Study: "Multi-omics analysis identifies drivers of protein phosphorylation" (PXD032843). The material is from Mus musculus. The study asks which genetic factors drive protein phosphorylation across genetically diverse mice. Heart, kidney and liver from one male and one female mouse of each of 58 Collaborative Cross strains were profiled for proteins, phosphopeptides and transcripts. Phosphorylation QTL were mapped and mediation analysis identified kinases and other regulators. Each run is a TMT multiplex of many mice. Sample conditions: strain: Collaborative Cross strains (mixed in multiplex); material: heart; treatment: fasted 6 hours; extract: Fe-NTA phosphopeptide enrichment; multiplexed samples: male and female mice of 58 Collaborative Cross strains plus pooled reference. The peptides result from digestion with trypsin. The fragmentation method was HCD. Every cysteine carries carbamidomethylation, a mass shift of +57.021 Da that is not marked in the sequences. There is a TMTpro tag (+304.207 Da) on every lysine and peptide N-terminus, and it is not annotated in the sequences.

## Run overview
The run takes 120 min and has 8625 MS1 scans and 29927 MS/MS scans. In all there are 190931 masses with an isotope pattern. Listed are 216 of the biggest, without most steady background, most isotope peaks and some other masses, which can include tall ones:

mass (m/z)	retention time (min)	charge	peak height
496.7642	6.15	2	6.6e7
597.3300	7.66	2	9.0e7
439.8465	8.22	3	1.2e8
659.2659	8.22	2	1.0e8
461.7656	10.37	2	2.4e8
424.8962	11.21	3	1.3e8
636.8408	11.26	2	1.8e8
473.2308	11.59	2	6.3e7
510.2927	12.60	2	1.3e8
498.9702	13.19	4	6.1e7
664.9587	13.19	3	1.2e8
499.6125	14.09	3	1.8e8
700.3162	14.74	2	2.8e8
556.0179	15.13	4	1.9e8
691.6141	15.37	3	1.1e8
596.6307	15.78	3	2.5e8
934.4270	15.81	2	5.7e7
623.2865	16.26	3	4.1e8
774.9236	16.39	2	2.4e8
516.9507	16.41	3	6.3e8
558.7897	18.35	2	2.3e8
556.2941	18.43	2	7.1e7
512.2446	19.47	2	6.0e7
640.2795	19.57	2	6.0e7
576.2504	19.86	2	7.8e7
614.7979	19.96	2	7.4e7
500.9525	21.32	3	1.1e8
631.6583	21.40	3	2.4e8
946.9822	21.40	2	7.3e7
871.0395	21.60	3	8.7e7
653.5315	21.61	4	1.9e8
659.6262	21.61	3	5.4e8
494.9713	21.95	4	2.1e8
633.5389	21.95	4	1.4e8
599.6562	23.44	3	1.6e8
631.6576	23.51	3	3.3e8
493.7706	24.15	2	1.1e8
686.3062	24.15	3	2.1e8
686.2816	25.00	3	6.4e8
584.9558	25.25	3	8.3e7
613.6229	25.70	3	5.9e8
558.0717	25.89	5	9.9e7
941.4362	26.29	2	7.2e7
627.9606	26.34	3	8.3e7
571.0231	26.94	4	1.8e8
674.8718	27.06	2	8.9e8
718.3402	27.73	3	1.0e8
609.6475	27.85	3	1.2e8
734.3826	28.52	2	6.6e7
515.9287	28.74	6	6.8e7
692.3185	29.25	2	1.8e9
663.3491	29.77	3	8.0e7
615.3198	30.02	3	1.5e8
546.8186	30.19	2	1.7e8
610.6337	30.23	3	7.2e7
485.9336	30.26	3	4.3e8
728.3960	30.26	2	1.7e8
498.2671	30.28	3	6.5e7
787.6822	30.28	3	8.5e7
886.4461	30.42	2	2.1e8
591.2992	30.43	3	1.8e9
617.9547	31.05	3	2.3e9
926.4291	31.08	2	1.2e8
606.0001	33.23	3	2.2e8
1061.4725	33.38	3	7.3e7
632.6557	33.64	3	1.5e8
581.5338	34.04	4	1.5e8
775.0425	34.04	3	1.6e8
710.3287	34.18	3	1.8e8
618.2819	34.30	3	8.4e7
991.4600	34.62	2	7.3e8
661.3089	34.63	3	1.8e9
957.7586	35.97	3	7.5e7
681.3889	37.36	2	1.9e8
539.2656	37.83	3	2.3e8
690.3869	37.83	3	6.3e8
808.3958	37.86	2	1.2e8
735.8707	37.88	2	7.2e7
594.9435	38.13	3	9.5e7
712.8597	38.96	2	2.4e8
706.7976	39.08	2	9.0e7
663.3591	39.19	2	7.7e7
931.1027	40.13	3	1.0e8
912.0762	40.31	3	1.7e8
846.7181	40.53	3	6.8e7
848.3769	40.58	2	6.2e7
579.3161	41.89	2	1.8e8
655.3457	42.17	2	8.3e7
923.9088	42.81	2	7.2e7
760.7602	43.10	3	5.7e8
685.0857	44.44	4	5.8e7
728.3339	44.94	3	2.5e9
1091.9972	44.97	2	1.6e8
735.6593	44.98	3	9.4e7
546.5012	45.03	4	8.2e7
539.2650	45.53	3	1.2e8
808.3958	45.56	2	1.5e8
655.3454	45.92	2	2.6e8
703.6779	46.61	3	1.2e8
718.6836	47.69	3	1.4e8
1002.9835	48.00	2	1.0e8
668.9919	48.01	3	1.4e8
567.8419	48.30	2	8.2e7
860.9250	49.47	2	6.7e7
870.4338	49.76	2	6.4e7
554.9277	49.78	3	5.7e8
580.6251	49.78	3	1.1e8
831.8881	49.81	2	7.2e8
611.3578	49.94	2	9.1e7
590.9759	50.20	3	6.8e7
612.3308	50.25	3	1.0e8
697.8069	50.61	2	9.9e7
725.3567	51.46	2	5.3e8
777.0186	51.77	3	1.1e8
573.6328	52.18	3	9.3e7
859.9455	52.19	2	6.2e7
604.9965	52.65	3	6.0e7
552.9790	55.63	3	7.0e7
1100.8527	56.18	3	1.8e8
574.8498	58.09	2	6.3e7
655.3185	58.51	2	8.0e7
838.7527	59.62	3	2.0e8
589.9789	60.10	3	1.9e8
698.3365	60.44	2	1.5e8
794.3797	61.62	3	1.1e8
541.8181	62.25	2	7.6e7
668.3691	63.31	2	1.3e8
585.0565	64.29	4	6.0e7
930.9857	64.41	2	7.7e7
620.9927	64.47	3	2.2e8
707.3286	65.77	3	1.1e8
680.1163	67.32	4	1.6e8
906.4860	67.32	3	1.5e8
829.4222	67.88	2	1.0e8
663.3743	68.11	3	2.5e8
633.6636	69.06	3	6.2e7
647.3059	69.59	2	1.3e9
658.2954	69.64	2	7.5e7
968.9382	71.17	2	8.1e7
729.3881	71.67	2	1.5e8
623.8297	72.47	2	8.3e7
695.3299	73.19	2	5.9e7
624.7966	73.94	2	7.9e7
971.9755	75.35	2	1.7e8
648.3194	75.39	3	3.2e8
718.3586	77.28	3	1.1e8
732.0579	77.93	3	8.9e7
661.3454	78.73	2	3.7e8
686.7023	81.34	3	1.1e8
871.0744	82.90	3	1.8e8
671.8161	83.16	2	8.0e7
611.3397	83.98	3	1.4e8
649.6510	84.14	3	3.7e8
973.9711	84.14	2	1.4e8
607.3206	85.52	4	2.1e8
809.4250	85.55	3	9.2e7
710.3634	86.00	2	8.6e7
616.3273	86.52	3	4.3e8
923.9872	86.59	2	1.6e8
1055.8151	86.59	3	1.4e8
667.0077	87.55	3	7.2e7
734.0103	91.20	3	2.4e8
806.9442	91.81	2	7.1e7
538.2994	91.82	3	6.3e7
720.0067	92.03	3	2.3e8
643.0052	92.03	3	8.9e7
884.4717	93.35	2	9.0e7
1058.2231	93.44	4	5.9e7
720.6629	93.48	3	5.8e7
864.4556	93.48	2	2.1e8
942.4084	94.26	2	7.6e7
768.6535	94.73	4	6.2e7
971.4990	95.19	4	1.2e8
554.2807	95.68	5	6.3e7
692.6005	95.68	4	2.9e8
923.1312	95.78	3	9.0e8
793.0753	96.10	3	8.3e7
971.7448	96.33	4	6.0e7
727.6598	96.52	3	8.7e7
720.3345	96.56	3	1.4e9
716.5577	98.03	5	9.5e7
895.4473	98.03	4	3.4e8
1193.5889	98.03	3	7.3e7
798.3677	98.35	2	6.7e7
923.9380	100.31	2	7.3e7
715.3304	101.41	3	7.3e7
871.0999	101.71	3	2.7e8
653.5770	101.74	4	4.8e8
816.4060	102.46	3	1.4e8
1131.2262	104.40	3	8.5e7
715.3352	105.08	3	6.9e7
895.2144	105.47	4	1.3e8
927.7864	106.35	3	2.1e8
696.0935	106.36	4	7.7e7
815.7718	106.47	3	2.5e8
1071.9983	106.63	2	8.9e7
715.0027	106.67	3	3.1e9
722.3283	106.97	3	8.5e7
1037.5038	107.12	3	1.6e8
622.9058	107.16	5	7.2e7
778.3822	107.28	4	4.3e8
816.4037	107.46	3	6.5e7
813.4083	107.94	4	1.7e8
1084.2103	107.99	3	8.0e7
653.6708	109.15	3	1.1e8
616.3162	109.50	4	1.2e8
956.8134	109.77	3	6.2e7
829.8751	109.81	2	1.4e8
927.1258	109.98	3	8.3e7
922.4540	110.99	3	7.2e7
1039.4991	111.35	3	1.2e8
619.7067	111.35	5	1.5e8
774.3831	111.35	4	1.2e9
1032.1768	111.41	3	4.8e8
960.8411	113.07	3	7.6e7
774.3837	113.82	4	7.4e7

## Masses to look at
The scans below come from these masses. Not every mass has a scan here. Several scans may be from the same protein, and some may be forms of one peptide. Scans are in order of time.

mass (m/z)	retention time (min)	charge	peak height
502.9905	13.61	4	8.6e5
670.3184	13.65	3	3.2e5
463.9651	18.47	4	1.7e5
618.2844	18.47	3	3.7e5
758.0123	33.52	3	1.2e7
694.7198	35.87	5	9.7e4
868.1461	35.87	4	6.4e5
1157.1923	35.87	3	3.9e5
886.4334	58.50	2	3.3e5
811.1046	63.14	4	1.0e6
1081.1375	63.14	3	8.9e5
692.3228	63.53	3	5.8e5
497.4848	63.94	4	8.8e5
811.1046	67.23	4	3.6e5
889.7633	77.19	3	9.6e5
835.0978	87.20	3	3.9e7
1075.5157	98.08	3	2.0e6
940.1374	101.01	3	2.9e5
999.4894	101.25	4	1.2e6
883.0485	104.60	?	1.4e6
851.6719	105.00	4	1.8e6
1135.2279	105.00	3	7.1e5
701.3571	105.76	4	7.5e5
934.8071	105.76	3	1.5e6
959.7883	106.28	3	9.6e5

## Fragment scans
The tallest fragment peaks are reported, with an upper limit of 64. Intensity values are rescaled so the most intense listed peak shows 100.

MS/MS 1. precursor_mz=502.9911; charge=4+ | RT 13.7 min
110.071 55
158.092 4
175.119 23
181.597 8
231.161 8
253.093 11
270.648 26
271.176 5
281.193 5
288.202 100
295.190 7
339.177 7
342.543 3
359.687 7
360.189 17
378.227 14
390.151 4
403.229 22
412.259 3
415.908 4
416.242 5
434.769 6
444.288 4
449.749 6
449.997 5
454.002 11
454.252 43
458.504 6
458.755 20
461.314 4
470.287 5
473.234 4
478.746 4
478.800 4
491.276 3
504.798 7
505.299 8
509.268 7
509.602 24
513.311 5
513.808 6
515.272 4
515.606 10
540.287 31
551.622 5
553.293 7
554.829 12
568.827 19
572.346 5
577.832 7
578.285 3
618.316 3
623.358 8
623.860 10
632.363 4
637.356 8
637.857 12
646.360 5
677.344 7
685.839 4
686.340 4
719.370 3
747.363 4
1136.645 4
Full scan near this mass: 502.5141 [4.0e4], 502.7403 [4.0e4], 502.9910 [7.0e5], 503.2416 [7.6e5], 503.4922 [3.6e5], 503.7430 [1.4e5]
Interpreted peaks:
* 175.119 = y1 +R
* 288.202 = y2 +I
* 403.229 = y3 +D
* 540.287 = y4 +H
* 270.648 = y4^2
* 677.344 = y5 +H
* 339.177 = y5^2
* 461.314 = b1 +R
* 231.161 = b1^2
* 295.190 = b2^2 +Q
* 158.092 = y1-17
* 271.176 = y2-17
* 473.234 = y8-98^2
* 572.346 = b2-17
* 378.227 = b4-98^2
* 434.769 = b5-98^2
* 470.287 = b6-98^2
* 686.340 = b9-98^2
* 253.093 = internal HD
* 390.151 = internal HHD
* 110.071 = Imm-H
Candidate: RQPS[Phospho]IAS[Phospho]QHHDIR (prob. 99%)
Protein: ATPase, Ca++ transporting, plasma membrane 1 (Atp2b1, A0A1W2P772)

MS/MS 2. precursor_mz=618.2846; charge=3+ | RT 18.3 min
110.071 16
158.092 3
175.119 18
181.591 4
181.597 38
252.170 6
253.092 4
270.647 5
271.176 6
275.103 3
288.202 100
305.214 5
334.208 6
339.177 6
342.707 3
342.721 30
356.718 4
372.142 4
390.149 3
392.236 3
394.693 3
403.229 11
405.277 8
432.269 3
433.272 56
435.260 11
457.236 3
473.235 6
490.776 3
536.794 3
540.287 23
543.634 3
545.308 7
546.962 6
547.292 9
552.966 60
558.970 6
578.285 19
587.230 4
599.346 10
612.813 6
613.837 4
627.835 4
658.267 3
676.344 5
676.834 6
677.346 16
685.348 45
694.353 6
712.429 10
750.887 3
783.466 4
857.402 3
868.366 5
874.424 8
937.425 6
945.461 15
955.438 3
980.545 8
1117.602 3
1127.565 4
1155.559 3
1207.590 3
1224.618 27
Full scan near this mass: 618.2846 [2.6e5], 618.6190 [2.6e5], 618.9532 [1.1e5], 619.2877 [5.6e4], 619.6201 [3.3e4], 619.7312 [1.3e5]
Compared with scan 1, the neutral mass is about 156.10 Da lighter. Shared peaks include scan 1's y1, y2, y3, y4, y4^2, y5 and y5^2.
Interpreted peaks:
* 175.119 = y1 +R
* 288.202 = y2 +I
* 403.229 = y3 +D
* 540.287 = y4 +H
* 270.647 = y4^2
* 677.346 = y5 +H
* 339.177 = y5^2
* 433.272 = b1 +Q
* 158.092 = y1-17
* 271.176 = y2-17
* 394.693 = y6-17^2
* 874.424 = y7-98
* 945.461 = y8-98
* 473.235 = y8-98^2
* 599.346 = b3-98
* 712.429 = b4-98
* 783.466 = b5-98
* 405.277 = a1
* 253.092 = internal HD
* 390.149 = internal HHD
* 110.071 = Imm-H
* 305.214 = cleaved tag
Candidate: QPS[Phospho]IAS[Phospho]QHHDIR (prob. 99%)
Protein: ATPase, Ca++ transporting, plasma membrane 1 (Atp2b1, A0A1W2P772)

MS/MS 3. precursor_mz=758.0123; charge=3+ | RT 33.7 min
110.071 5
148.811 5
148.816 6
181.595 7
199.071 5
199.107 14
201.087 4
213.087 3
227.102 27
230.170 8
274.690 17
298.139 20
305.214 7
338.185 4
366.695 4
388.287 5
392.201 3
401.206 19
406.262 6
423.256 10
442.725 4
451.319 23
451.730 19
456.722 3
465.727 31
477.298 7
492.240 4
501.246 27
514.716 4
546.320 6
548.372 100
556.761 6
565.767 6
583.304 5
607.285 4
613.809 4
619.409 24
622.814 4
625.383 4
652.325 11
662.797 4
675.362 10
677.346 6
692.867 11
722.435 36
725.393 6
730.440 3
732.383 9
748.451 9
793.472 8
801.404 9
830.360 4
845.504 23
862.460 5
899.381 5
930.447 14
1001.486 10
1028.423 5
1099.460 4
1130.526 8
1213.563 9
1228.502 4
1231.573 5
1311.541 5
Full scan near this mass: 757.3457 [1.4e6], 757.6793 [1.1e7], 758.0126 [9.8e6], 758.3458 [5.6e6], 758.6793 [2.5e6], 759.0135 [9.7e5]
Interpreted peaks:
* 451.319 = y1 +K
* 548.372 = y2 +P
* 274.690 = y2^2
* 619.409 = y3 +A
* 748.451 = y4 +E
* 845.504 = y5 +P
* 423.256 = y5^2
* 406.262 = b1 +T
* 477.298 = b2 +A
* 830.360 = b5 +S[Phospho]EG
* 730.440 = y4-18
* 546.320 = b3-98
* 675.362 = b4-98
* 732.383 = b5-98
* 899.381 = b6-98
* 1028.423 = b7-98
* 1099.460 = b8-98
* 1228.502 = b9-98
* 298.139 = internal PEA
* 305.214 = cleaved tag
Candidate: TAS[Phospho]EGS[Phospho]EAETPEAPK (prob. 99%)
Protein: La-related protein 7 (Larp7, Q05CL8)

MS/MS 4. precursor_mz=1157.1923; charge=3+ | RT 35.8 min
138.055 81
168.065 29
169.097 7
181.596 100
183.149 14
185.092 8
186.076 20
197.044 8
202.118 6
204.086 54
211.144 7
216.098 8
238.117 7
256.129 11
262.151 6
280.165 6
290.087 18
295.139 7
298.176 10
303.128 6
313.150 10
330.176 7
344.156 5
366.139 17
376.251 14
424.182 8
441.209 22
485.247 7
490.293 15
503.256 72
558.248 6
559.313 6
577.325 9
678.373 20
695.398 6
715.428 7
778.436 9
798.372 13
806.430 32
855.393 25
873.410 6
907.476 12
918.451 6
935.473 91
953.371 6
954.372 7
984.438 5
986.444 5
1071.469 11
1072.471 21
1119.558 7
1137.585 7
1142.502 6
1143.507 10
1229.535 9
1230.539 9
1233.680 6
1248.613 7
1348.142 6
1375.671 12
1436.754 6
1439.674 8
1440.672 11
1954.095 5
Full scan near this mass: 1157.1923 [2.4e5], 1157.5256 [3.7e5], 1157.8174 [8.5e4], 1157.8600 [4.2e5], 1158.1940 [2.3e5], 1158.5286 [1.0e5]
Interpreted peaks:
* 262.151 = y2 +SR
* 503.256 = y5 +PGS
* 953.371 = y9
* 376.251 = b1 +A
* 490.293 = b2 +N
* 577.325 = b3 +S
* 678.373 = b4 +T
* 806.430 = b5 +Q
* 935.473 = b6 +E
* 1119.558 = b8 +PS
* 1375.671 = b10 +QQ
* 485.247 = y5-18
* 798.372 = y8-98
* 855.393 = y9-98
* 984.438 = y10-98
* 1071.469 = y11-98
* 1142.502 = y12-98
* 1229.535 = y13-98
* 1439.674 = y15-98
* 559.313 = b3-18
* 918.451 = b6-17
* 778.436 = a5
* 907.476 = a6
* 216.098 = internal SGA
* 238.117 = internal PAS-18
* 256.129 = internal PAS
* 280.165 = internal SPL-18
* 295.139 = internal PSQ-18
* 298.176 = internal SPL
* 303.128 = internal NST
* 313.150 = internal PSQ
* 344.156 = internal SQQ
* 441.209 = internal PSQQ
* 954.372 = y9 iso1
* 1230.539 = y13-98 iso1
* 1440.672 = y15-98 iso1
Candidate: ANSTQEPSQQPASSGASPLSASEGPES[Phospho]PGSSR (prob. 98%)
Protein: PDZ and LIM domain protein 5 (Pdlim5, Q8CI51)

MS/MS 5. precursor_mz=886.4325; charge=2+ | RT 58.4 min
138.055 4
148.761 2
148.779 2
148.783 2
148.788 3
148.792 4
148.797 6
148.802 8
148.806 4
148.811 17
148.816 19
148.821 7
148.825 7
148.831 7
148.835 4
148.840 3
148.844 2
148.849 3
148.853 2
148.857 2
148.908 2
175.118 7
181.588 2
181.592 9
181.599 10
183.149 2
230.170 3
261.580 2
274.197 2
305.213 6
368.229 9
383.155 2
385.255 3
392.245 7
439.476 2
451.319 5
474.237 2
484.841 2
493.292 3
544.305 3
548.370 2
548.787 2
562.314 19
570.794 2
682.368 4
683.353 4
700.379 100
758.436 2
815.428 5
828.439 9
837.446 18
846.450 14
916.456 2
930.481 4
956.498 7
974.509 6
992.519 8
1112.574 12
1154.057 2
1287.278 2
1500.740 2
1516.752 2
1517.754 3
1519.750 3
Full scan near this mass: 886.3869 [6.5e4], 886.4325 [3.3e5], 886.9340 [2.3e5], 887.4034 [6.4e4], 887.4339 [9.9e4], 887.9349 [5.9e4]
Interpreted peaks:
* 175.118 = y1 +R
* 385.255 = y3 +PI
* 700.379 = y6 +PSM
* 916.456 = y8 +TD
* 1112.574 = y10 +PV
* 392.245 = b1 +S
* 493.292 = b2 +T
* 368.229 = y3-17
* 682.368 = y6-18
* 683.353 = y6-17
* 562.314 = b3-98
* 758.436 = b5-98
* 974.509 = b7-98
* 837.446 = p-98^2
* 305.213 = cleaved tag
Candidate: STS[Phospho]PVTDPSMPIR (prob. 99%)
Protein: ETS-related transcription factor Elf-4 (Elf4, Q9Z2U4)

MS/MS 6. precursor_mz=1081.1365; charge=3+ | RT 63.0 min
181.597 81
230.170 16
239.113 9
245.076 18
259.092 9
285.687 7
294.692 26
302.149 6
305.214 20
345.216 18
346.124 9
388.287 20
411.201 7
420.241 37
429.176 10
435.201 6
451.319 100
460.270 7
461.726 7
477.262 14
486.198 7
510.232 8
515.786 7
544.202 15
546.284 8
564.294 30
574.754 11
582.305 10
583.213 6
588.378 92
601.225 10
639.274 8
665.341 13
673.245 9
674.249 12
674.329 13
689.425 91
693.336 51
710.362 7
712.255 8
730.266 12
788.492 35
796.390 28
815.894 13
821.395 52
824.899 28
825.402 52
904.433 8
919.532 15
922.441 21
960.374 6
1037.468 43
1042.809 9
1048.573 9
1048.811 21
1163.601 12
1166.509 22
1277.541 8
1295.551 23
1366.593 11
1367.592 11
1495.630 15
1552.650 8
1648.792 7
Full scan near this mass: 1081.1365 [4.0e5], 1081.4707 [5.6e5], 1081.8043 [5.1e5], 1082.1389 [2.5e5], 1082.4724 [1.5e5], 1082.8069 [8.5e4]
Interpreted peaks:
* 451.319 = y1 +K
* 588.378 = y2 +H
* 294.692 = y2^2
* 689.425 = y3 +T
* 345.216 = y3^2
* 788.492 = y4 +V
* 919.532 = y5 +M
* 460.270 = y5^2
* 1048.573 = y6 +E
* 1163.601 = y7 +D
* 582.305 = y7^2
* 420.241 = b1 +D
* 477.262 = b2 +G
* 564.294 = b3 +S
* 693.336 = b4 +E
* 821.395 = b5 +Q
* 922.441 = b6 +T
* 1037.468 = b7 +D
* 1166.509 = b8 +E
* 1295.551 = b9 +E
* 1366.593 = b10 +A
* 1495.630 = b11 +E
* 1552.650 = b12 +G
* 515.786 = y6-18^2
* 674.329 = y9-98^2
* 796.390 = y11-98^2
* 1648.792 = y12-98
* 824.899 = y12-98^2
* 546.284 = b3-18
* 904.433 = b6-18
* 1277.541 = b9-18
* 665.341 = a4
* 239.113 = internal TH
* 245.076 = internal DE
* 259.092 = internal EE
* 302.149 = internal GPF
* 346.124 = internal TDE
* 305.214 = cleaved tag
* 825.402 = y12-98^2 iso1
* 1367.592 = b10 iso1
Candidate: DGSEQTDEEAEGPFS[Phospho]DDEMVTHK (prob. 99%)
Protein: Receptor expression-enhancing protein 3 (Reep3, Q99KK1)

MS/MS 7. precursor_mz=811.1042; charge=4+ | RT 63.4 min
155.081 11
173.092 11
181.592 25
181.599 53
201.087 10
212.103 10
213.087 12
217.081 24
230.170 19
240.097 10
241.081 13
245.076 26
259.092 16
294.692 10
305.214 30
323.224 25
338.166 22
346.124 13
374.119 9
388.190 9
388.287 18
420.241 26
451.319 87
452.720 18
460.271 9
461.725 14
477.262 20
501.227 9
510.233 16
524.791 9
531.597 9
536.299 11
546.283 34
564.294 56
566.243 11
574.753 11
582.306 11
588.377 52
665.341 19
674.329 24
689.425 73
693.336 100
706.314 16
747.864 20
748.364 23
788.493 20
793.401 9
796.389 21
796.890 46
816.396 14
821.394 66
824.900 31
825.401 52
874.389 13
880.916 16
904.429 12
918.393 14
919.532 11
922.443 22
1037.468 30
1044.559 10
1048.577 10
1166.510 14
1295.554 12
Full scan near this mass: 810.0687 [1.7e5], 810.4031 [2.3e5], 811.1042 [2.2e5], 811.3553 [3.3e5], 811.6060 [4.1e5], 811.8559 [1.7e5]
Same neutral mass as scan 6, at another charge and at about the same time. Recurring here: that scan's y2, y2^2, y3, y4, y5, y5^2, y6 and y7^2.
Interpreted peaks:
* 451.319 = y1 +K
* 588.377 = y2 +H
* 294.692 = y2^2
* 689.425 = y3 +T
* 788.493 = y4 +V
* 919.532 = y5 +M
* 460.271 = y5^2
* 1048.577 = y6 +E
* 524.791 = y6^2
* 582.306 = y7^2 +D
* 420.241 = b1 +D
* 477.262 = b2 +G
* 564.294 = b3 +S
* 693.336 = b4 +E
* 821.394 = b5 +Q
* 922.443 = b6 +T
* 1037.468 = b7 +D
* 1166.510 = b8 +E
* 1295.554 = b9 +E
* 674.329 = y9-98^2
* 747.864 = y10-98^2
* 796.389 = y11-98^2
* 824.900 = y12-98^2
* 546.283 = b3-18
* 904.429 = b6-18
* 536.299 = a3
* 665.341 = a4
* 793.401 = a5
* 155.081 = internal GP
* 173.092 = internal EA-28
* 201.087 = internal EA
* 217.081 = internal SE
* 241.081 = internal EE-18
* 245.076 = internal DE
* 259.092 = internal EE
* 346.124 = internal TDE
* 374.119 = internal DEE
* 305.214 = cleaved tag
* 748.364 = y10-98^2 iso1
* 825.401 = y12-98^2 iso1
Candidate: DGSEQTDEEAEGPFS[Phospho]DDEMVTHK (prob. 99%)
Protein: Receptor expression-enhancing protein 3 (Reep3, Q99KK1)

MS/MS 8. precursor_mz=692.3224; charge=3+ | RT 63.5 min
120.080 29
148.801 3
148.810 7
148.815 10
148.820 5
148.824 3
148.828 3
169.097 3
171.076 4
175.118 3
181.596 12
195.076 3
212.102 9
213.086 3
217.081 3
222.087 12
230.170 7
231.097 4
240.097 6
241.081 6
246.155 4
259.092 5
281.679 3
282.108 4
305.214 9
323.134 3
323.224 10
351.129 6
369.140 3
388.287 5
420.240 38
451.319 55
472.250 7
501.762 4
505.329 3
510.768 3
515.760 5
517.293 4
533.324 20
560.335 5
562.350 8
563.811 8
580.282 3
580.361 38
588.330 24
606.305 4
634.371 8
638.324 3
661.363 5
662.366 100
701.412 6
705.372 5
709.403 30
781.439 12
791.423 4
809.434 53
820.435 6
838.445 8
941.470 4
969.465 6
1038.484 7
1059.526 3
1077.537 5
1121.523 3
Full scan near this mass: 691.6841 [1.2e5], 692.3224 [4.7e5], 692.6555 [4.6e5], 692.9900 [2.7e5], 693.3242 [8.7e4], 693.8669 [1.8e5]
Interpreted peaks:
* 451.319 = y1 +K
* 580.361 = y2 +E
* 709.403 = y3 +E
* 838.445 = y4 +E
* 420.240 = b1 +D
* 533.324 = b2 +L
* 662.366 = b3 +E
* 809.434 = b4 +F
* 969.465 = b5 +C
* 562.350 = y2-18
* 281.679 = y2-18^2
* 820.435 = y4-18
* 791.423 = b4-18
* 1038.484 = b6-98
* 505.329 = a2
* 634.371 = a3
* 781.439 = a4
* 941.470 = a5
* 213.086 = internal TE-18
* 231.097 = internal TE
* 241.081 = internal EE-18
* 259.092 = internal EE
* 120.080 = Imm-F
* 305.214 = cleaved tag
Candidate: DLEFCS[Phospho]TEEEK (prob. 80%) or DLEFCST[Phospho]EEEK (prob. 15%)
The site of the modification is ambiguous.
Protein: La-related protein 7 (Larp7, Q05CL8)

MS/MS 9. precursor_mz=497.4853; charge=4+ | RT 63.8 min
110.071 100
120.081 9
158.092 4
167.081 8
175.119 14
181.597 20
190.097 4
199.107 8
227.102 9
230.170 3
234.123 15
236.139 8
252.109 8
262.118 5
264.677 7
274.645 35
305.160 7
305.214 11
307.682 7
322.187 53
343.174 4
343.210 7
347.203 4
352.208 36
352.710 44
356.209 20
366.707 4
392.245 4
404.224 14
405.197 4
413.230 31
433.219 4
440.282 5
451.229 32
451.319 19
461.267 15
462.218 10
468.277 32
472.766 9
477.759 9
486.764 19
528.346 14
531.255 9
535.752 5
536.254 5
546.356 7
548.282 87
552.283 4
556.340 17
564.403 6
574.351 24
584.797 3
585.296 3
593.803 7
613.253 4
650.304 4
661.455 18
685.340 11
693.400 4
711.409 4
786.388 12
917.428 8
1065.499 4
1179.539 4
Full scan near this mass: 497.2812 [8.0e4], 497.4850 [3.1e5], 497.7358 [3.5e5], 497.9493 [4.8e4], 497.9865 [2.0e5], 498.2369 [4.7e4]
Interpreted peaks:
* 175.119 = y1 +R
* 322.187 = y2 +F
* 451.229 = y3 +E
* 548.282 = y4 +P
* 274.645 = y4^2
* 685.340 = y5 +H
* 343.174 = y5^2
* 786.388 = y6 +T
* 917.428 = y7 +M
* 392.245 = b1 +S
* 405.197 = b4^2 +S[Phospho]IH
* 462.218 = b5^2 +N
* 535.752 = b6^2 +F
* 158.092 = y1-17
* 305.160 = y2-17
* 433.219 = y3-18
* 461.267 = b2-98
* 574.351 = b3-98
* 711.409 = b4-98
* 356.209 = b4-98^2
* 413.230 = b5-98^2
* 486.764 = b6-98^2
* 552.283 = b7-98^2
* 531.255 = a2
* 199.107 = internal PE-28
* 227.102 = internal PE
* 234.123 = internal NF-28
* 252.109 = internal HN
* 262.118 = internal NF
* 110.071 = Imm-H
* 120.081 = Imm-F
* 305.214 = cleaved tag
* 536.254 = b6^2 iso1
Candidate: SS[Phospho]IHNFMTHPEFR (prob. 95%)
Protein: ATPase, Ca++ transporting, plasma membrane 1 (Atp2b1, A0A1W2P772)

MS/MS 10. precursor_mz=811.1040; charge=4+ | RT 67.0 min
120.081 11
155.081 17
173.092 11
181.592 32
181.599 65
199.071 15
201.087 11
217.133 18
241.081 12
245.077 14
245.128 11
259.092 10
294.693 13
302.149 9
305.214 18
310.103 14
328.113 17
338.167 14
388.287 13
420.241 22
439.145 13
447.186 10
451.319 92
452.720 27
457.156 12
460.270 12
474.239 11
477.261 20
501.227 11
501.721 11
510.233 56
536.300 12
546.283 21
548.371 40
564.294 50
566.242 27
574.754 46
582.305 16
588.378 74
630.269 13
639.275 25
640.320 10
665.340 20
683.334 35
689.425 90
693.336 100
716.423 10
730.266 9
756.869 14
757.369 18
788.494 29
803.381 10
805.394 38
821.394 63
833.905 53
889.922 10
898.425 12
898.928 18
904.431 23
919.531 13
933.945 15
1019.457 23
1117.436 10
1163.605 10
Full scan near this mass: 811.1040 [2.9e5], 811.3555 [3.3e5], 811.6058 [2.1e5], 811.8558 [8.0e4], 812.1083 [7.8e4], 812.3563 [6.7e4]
Same neutral mass as scan 6, in a different charge state, but 4 min later. A modification may sit on another residue here, which would move the fragments between the two sites. Shared peaks include scan 6's y2, y2^2, y3, y4, y5, y5^2, y7 and y7^2.
Interpreted peaks:
* 451.319 = y1 +K
* 588.378 = y2 +H
* 294.693 = y2^2
* 689.425 = y3 +T
* 788.494 = y4 +V
* 919.531 = y5 +M
* 460.270 = y5^2
* 1163.605 = y7 +DE
* 582.305 = y7^2
* 683.334 = y9^2 +SD
* 756.869 = y10^2 +F
* 805.394 = y11^2 +P
* 833.905 = y12^2 +G
* 898.425 = y13^2 +E
* 933.945 = y14^2 +A
* 420.241 = b1 +D
* 477.261 = b2 +G
* 564.294 = b3 +S
* 693.336 = b4 +E
* 821.394 = b5 +Q
* 1117.436 = b7 +T[Phospho]D
* 546.283 = b3-18
* 803.381 = b5-18
* 904.431 = b6-98
* 1019.457 = b7-98
* 536.300 = a3
* 665.340 = a4
* 155.081 = internal GP
* 173.092 = internal EA-28
* 201.087 = internal EA
* 217.133 = internal PF-28
* 241.081 = internal EE-18
* 245.077 = internal DE
* 245.128 = internal PF
* 259.092 = internal EE
* 302.149 = internal GPF
* 447.186 = internal PFSD
* 120.081 = Imm-F
* 305.214 = cleaved tag
* 757.369 = y10^2 iso1
* 898.928 = y13^2 iso1
Candidate: DGSEQT[Phospho]DEEAEGPFSDDEMVTHK (prob. 98%)
Protein: Receptor expression-enhancing protein 3 (Reep3, Q99KK1)

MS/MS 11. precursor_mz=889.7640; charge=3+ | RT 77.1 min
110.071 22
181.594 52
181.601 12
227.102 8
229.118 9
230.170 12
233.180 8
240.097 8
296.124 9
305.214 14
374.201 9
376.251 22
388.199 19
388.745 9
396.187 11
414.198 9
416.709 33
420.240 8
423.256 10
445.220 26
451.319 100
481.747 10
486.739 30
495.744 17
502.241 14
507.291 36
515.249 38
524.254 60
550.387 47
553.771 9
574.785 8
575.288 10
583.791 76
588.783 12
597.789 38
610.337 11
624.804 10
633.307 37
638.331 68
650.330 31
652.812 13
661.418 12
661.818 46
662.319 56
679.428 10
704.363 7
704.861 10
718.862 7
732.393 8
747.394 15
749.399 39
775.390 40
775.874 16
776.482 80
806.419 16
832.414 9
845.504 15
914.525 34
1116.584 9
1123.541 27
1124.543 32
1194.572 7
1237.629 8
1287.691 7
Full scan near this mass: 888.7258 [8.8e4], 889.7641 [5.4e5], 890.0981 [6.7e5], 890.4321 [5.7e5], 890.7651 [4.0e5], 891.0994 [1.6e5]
Interpreted peaks: no ion series assigned
Candidate: not identified

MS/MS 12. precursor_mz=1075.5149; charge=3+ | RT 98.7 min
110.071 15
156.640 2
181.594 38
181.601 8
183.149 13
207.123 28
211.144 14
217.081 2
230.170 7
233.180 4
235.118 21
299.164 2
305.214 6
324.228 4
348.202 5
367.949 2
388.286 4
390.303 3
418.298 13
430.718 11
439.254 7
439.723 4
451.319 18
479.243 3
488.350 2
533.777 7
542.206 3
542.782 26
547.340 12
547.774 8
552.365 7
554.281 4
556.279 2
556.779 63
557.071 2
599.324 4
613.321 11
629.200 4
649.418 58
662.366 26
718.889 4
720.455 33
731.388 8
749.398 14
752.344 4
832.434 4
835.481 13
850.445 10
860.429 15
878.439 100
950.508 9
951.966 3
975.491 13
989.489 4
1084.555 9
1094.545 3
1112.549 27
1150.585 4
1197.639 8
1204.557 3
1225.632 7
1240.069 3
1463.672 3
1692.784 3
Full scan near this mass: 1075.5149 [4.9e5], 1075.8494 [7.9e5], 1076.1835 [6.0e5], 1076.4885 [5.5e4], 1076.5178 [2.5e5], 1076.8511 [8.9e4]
Interpreted peaks:
* 451.319 = y1 +K
* 552.365 = y2 +T
* 649.418 = y3 +P
* 720.455 = y4 +A
* 835.481 = y5 +D
* 950.508 = y6 +D
* 1150.585 = y8 +AE
* 418.298 = b1 +I
* 547.340 = b2 +E
* 662.366 = b3 +D
* 749.398 = b4 +S
* 878.439 = b5 +E
* 975.491 = b6 +P
* 1112.549 = b7 +H
* 556.779 = b7^2
* 1225.632 = b8 +I
* 613.321 = b8^2
* 1463.672 = y11-98
* 731.388 = b4-18
* 860.429 = b5-18
* 1094.545 = b7-18
* 547.774 = b7-18^2
* 390.303 = a1
* 850.445 = a5
* 1084.555 = a7
* 1197.639 = a8
* 183.149 = internal IP-28
* 207.123 = internal PH-28
* 211.144 = internal IP
* 217.081 = internal SE
* 235.118 = internal PH
* 324.228 = internal IPL
* 348.202 = internal PHI
* 439.254 = internal PLID
* 554.281 = internal PLIDD
* 110.071 = Imm-H
* 305.214 = cleaved tag
Candidate: IEDSEPHIPLIDDT[Phospho]DAEDDAPTK (prob. 99%)
Protein: ATPase, Ca++ transporting, plasma membrane 1 (Atp2b1, A0A1W2P772)

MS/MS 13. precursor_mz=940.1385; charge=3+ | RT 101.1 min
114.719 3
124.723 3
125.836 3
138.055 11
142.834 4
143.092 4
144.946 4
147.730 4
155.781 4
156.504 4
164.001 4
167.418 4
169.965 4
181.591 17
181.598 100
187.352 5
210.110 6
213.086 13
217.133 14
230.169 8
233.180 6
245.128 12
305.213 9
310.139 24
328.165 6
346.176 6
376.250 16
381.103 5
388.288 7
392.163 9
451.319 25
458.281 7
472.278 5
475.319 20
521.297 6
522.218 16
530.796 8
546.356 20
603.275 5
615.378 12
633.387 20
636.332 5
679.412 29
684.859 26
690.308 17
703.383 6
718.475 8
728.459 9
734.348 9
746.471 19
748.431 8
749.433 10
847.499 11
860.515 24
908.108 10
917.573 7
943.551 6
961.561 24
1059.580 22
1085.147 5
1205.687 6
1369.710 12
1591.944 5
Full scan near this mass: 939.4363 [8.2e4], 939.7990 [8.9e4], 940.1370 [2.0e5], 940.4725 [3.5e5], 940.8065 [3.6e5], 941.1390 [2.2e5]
Interpreted peaks:
* 451.319 = y1 +K
* 679.412 = y3 +PM
* 376.250 = b1 +A
* 475.319 = b2 +V
* 546.356 = b3 +A
* 633.387 = b4 +S
* 746.471 = b5 +L
* 860.515 = b6 +N
* 961.561 = b7 +T
* 1205.687 = b9 +PF
* 748.431 = y4-98
* 847.499 = y5-98
* 1059.580 = y7-98
* 636.332 = y9-98^2
* 684.859 = y10-98^2
* 615.378 = b4-18
* 728.459 = b5-18
* 943.551 = b7-18
* 718.475 = a5
* 213.086 = internal PD
* 217.133 = internal PF-28
* 245.128 = internal PF
* 310.139 = internal PPD
* 328.165 = internal TPF-18
* 346.176 = internal TPF
* 392.163 = internal PFM[Oxidation]
* 522.218 = internal PPDPD
* 305.213 = cleaved tag
Candidate: AVASLNTPFM[Oxidation]PPDPDVS[Phospho]PMK (prob. 99%)
Protein: Bifunctional epoxide hydrolase 2 (Ephx2, P34914)

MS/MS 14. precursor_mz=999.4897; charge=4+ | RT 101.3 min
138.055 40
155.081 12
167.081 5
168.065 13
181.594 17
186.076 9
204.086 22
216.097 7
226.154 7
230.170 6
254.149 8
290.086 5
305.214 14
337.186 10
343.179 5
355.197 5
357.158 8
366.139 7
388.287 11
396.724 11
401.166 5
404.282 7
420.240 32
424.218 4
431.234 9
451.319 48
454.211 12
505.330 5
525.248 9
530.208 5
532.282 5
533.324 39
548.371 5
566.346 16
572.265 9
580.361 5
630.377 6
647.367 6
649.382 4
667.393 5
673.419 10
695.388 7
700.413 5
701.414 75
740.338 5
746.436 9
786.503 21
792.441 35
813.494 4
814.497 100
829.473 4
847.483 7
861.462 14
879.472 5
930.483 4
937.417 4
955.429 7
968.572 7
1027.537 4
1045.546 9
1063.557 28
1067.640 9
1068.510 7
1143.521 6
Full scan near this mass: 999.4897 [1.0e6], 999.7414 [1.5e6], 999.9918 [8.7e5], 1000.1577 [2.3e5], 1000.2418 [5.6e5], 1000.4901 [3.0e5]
Interpreted peaks:
* 451.319 = y1 +K
* 566.346 = y2 +D
* 695.388 = y3 +E
* 792.441 = y4 +P
* 396.724 = y4^2
* 879.472 = y5 +S
* 1063.557 = y7 +PS
* 532.282 = y7^2
* 420.240 = b1 +D
* 533.324 = b2 +L
* 630.377 = b3 +P
* 701.414 = b4 +A
* 814.497 = b5 +I
* 968.572 = b7 +PG
* 1067.640 = b8 +V
* 861.462 = y5-18
* 431.234 = y5-18^2
* 1045.546 = y7-18
* 505.330 = a2
* 673.419 = a4
* 786.503 = a5
* 155.081 = internal PG
* 216.097 = internal SQ
* 254.149 = internal PGV
* 355.197 = internal PGVT
* 357.158 = internal PMQ
* 401.166 = internal PTSD
* 454.211 = internal PPMQ
* 525.248 = internal PPMQA
* 530.208 = internal PTSDE
* 305.214 = cleaved tag
Candidate: DLPAIPGVTS[Phospho]PTSDEPPMQASQSQLPSSPEDK (prob. 50%) or DLPAIPGVTSPTSDEPPMQASQSQLPSS[Phospho]PEDK (prob. 15%) or DLPAIPGVT[Phospho]SPTSDEPPMQASQSQLPSSPEDK (prob. 5%) or DLPAIPGVTSPTS[Phospho]DEPPMQASQSQLPSSPEDK (prob. 5%)
The site of the modification is ambiguous.
Protein: Eukaryotic translation initiation factor 4E-binding protein 1 (Eif4ebp1, Q60876), if the peptide is right

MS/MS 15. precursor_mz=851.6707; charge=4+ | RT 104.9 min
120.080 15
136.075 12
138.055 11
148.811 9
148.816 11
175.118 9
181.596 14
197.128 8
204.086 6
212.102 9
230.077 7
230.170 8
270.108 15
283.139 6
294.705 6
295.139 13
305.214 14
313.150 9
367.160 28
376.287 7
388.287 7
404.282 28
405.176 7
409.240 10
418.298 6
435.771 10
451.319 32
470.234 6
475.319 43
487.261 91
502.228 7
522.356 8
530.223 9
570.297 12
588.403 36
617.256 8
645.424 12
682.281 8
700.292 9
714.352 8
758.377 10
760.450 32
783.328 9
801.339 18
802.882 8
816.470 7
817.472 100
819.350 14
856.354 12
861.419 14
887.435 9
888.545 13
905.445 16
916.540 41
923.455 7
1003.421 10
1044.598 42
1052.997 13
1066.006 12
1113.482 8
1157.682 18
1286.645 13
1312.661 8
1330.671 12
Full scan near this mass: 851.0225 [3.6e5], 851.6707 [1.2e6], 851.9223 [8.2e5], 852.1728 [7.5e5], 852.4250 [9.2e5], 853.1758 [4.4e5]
Interpreted peaks:
* 175.118 = y1 +R
* 487.261 = y5
* 856.354 = y8 +STT[Phospho]
* 1003.421 = y9 +F
* 404.282 = b1 +V
* 475.319 = b2 +A
* 588.403 = b3 +L
* 645.424 = b4 +G
* 760.450 = b5 +D
* 817.472 = b6 +G
* 916.540 = b7 +V
* 1044.598 = b8 +Q
* 1157.682 = b9 +L
* 470.234 = y5-17
* 570.297 = y6-98
* 758.377 = y8-98
* 905.445 = y9-98
* 1330.671 = y14-98
* 376.287 = a1
* 888.545 = a7
* 212.102 = internal PGG
* 230.077 = internal GDG
* 270.108 = internal PGD
* 313.150 = internal TPGG
* 367.160 = internal PPGD
* 530.223 = internal PPGDY
* 617.256 = internal PPGDYS
* 120.080 = Imm-F
* 136.075 = Imm-Y
* 305.214 = cleaved tag
Candidate: VALGDGVQLPPGDYSTTPGGTLFSTT[Phospho]PGGTR (prob. 90%) or VALGDGVQLPPGDYSTTPGGTLFS[Phospho]TTPGGTR (prob. 5%)
The site of the modification is ambiguous.
Protein: Eukaryotic translation initiation factor 4E-binding protein 1 (Eif4ebp1, Q60876)

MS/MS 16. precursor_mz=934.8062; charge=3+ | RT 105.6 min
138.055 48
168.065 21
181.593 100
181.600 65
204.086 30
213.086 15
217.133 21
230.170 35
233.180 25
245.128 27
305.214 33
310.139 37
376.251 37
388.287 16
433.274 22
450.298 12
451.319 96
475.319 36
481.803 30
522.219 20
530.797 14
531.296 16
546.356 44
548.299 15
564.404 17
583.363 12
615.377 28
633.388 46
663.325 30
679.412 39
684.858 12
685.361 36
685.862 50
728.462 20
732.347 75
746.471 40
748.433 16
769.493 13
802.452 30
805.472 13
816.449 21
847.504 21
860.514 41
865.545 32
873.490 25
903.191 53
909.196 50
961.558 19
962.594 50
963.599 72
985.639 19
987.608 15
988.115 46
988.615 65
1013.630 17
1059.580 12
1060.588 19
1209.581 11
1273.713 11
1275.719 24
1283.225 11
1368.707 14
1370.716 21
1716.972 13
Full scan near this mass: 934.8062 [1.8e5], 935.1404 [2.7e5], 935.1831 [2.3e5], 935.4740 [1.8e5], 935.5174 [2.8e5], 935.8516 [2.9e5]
Relative to scan 13, this peptide measures about 16.00 Da lighter. Recurring here: scan 13's b2, b3, b4, b5, b6, b7, y1 and y3.
Interpreted peaks:
* 451.319 = y1 +K
* 679.412 = y3 +PM
* 376.251 = b1 +A
* 475.319 = b2 +V
* 546.356 = b3 +A
* 633.388 = b4 +S
* 746.471 = b5 +L
* 860.514 = b6 +N
* 961.558 = b7 +T
* 748.433 = y4-98
* 847.504 = y5-98
* 1059.580 = y7-98
* 1368.707 = y10-98
* 684.858 = y10-98^2
* 615.377 = b4-18
* 728.462 = b5-18
* 310.139 = internal PPD
* 522.219 = internal PPDPD
* 305.214 = cleaved tag
Candidate: AVASLNTPFMPPDPDVS[Phospho]PMK (prob. 99%)
Protein: Bifunctional epoxide hydrolase 2 (Ephx2, P34914)

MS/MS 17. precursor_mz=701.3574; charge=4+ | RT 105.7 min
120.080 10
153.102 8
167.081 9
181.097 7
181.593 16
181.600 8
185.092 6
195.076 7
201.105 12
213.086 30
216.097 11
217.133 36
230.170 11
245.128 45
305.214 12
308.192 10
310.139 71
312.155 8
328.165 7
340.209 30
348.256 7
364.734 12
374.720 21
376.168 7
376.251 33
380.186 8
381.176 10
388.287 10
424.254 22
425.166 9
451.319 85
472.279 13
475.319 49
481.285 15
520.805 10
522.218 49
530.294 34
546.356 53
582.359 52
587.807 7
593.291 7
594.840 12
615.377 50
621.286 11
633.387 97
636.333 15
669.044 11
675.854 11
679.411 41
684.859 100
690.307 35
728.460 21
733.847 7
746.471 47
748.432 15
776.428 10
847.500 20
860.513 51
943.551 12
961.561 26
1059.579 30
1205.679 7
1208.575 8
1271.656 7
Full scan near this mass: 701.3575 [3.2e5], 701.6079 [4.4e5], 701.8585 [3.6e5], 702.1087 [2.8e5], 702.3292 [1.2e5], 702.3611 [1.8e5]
The same neutral mass as scan 16, at another charge and at about the same time. Recurring here: that scan's b2, b3, b4, b5, b6, b7, y1 and y3.
Interpreted peaks:
* 451.319 = y1 +K
* 582.359 = y2 +M
* 679.411 = y3 +P
* 340.209 = y3^2
* 733.847 = y10^2
* 376.251 = b1 +A
* 475.319 = b2 +V
* 546.356 = b3 +A
* 633.387 = b4 +S
* 746.471 = b5 +L
* 860.513 = b6 +N
* 961.561 = b7 +T
* 1205.679 = b9 +PF
* 748.432 = y4-98
* 374.720 = y4-98^2
* 847.500 = y5-98
* 424.254 = y5-98^2
* 1059.579 = y7-98
* 530.294 = y7-98^2
* 587.807 = y8-98^2
* 1271.656 = y9-98
* 636.333 = y9-98^2
* 684.859 = y10-98^2
* 615.377 = b4-18
* 728.460 = b5-18
* 943.551 = b7-18
* 348.256 = a1
* 185.092 = internal PD-28
* 213.086 = internal PD
* 216.097 = internal NT
* 217.133 = internal PF-28
* 245.128 = internal PF
* 310.139 = internal PPD
* 312.155 = internal PDV
* 376.168 = internal PFM
* 425.166 = internal PDPD
* 522.218 = internal PPDPD
* 621.286 = internal PPDPDV
* 120.080 = Imm-F
* 305.214 = cleaved tag
Candidate: AVASLNTPFMPPDPDVS[Phospho]PMK (prob. 99%)
Protein: Bifunctional epoxide hydrolase 2 (Ephx2, P34914)

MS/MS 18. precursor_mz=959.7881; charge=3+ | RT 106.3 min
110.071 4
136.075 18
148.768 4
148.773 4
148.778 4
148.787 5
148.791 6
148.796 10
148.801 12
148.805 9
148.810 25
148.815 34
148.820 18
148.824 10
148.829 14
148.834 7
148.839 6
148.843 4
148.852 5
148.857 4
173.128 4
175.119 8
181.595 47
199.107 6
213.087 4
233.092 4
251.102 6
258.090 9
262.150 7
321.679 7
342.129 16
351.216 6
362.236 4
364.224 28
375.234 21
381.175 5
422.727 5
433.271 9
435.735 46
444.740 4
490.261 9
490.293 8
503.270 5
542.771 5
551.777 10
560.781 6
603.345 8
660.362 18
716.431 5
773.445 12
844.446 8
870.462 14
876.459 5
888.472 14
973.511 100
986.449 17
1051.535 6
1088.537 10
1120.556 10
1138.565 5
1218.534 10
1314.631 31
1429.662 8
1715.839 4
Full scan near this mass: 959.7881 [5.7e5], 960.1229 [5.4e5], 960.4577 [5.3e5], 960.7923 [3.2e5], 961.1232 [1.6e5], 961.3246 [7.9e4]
Interpreted peaks:
* 175.119 = y1 +R
* 262.150 = y2 +S
* 375.234 = y3 +I
* 490.261 = y4 +D
* 603.345 = y5 +L
* 716.431 = y6 +I
* 876.459 = y7 +C
* 973.511 = y8 +P
* 1088.537 = y9 +D
* 1314.631 = y11 +PE
* 1429.662 = y12 +D
* 362.236 = b1 +G
* 433.271 = b2 +A
* 490.293 = b3 +G
* 986.449 = b7
* 660.362 = b5-98
* 773.445 = b6-98
* 888.472 = b7-98
* 1051.535 = b8-98
* 1138.565 = b9-98
* 1218.534 = b9-18
* 213.087 = internal DP
* 233.092 = internal YS-18
* 251.102 = internal YS
* 258.090 = internal PC
* 342.129 = internal DPE
* 136.075 = Imm-Y
Candidate: GAGTS[Phospho]LDYSLVDPEDPCILDISR (prob. 65%) or GAGT[Phospho]SLDYSLVDPEDPCILDISR (prob. 30%)
The site of the modification is ambiguous.
Protein: Kelch domain-containing protein 7A (Klhdc7a, A2APT9)

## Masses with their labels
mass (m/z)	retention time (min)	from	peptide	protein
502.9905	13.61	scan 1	RQPS[Phospho]IAS[Phospho]QHHDIR	Atp2b1
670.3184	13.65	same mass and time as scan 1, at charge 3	RQPS[Phospho]IAS[Phospho]QHHDIR	Atp2b1
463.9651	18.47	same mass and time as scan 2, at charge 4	QPS[Phospho]IAS[Phospho]QHHDIR	Atp2b1
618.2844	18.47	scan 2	QPS[Phospho]IAS[Phospho]QHHDIR	Atp2b1
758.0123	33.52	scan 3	TAS[Phospho]EGS[Phospho]EAETPEAPK	Larp7
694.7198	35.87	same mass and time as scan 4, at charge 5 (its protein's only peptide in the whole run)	ANSTQEPSQQPASSGASPLSASEGPES[Phospho]PGSSR	Pdlim5 (rests on one peptide)
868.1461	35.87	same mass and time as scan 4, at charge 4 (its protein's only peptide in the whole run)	ANSTQEPSQQPASSGASPLSASEGPES[Phospho]PGSSR	Pdlim5 (rests on one peptide)
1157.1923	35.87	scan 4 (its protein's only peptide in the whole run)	ANSTQEPSQQPASSGASPLSASEGPES[Phospho]PGSSR	Pdlim5 (rests on one peptide)
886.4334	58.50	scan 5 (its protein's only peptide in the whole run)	STS[Phospho]PVTDPSMPIR	Elf4 (rests on one peptide)
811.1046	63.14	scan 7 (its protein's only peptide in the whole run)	DGSEQTDEEAEGPFS[Phospho]DDEMVTHK	Reep3 (rests on one peptide)
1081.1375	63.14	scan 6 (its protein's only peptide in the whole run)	DGSEQTDEEAEGPFS[Phospho]DDEMVTHK	Reep3 (rests on one peptide)
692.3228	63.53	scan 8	DLEFCS[Phospho]TEEEK (site uncertain)	Larp7
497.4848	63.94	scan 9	SS[Phospho]IHNFMTHPEFR	Atp2b1
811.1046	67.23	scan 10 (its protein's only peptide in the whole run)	DGSEQT[Phospho]DEEAEGPFSDDEMVTHK	Reep3 (rests on one peptide)
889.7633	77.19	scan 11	no label	-
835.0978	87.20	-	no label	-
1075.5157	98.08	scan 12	IEDSEPHIPLIDDT[Phospho]DAEDDAPTK	Atp2b1
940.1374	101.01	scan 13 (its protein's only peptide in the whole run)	AVASLNTPFM[Oxidation]PPDPDVS[Phospho]PMK	Ephx2 (rests on one peptide)
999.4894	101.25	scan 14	DLPAIPGVTS[Phospho]PTSDEPPMQASQSQLPSSPEDK (uncertain)	Eif4ebp1, if the peptide is right
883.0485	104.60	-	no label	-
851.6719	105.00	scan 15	VALGDGVQLPPGDYSTTPGGTLFSTT[Phospho]PGGTR (site uncertain)	Eif4ebp1
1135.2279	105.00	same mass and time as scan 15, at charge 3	VALGDGVQLPPGDYSTTPGGTLFSTT[Phospho]PGGTR (site uncertain)	Eif4ebp1
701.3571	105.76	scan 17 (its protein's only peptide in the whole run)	AVASLNTPFMPPDPDVS[Phospho]PMK	Ephx2 (rests on one peptide)
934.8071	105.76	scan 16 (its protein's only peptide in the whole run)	AVASLNTPFMPPDPDVS[Phospho]PMK	Ephx2 (rests on one peptide)
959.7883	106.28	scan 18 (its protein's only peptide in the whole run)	GAGTS[Phospho]LDYSLVDPEDPCILDISR (site uncertain)	Klhdc7a (rests on one peptide)

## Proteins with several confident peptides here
- Scans 1, 2, 9 and 12: 4 peptides of ATPase, Ca++ transporting, plasma membrane 1 (Atp2b1, A0A1W2P772). These scans cover residues 204-216 and 236-271 of its 317 residues.
- Scans 3 and 8: 2 peptides of La-related protein 7 (Larp7, Q05CL8). These scans cover residues 251-265 and 329-339 of its 570 residues.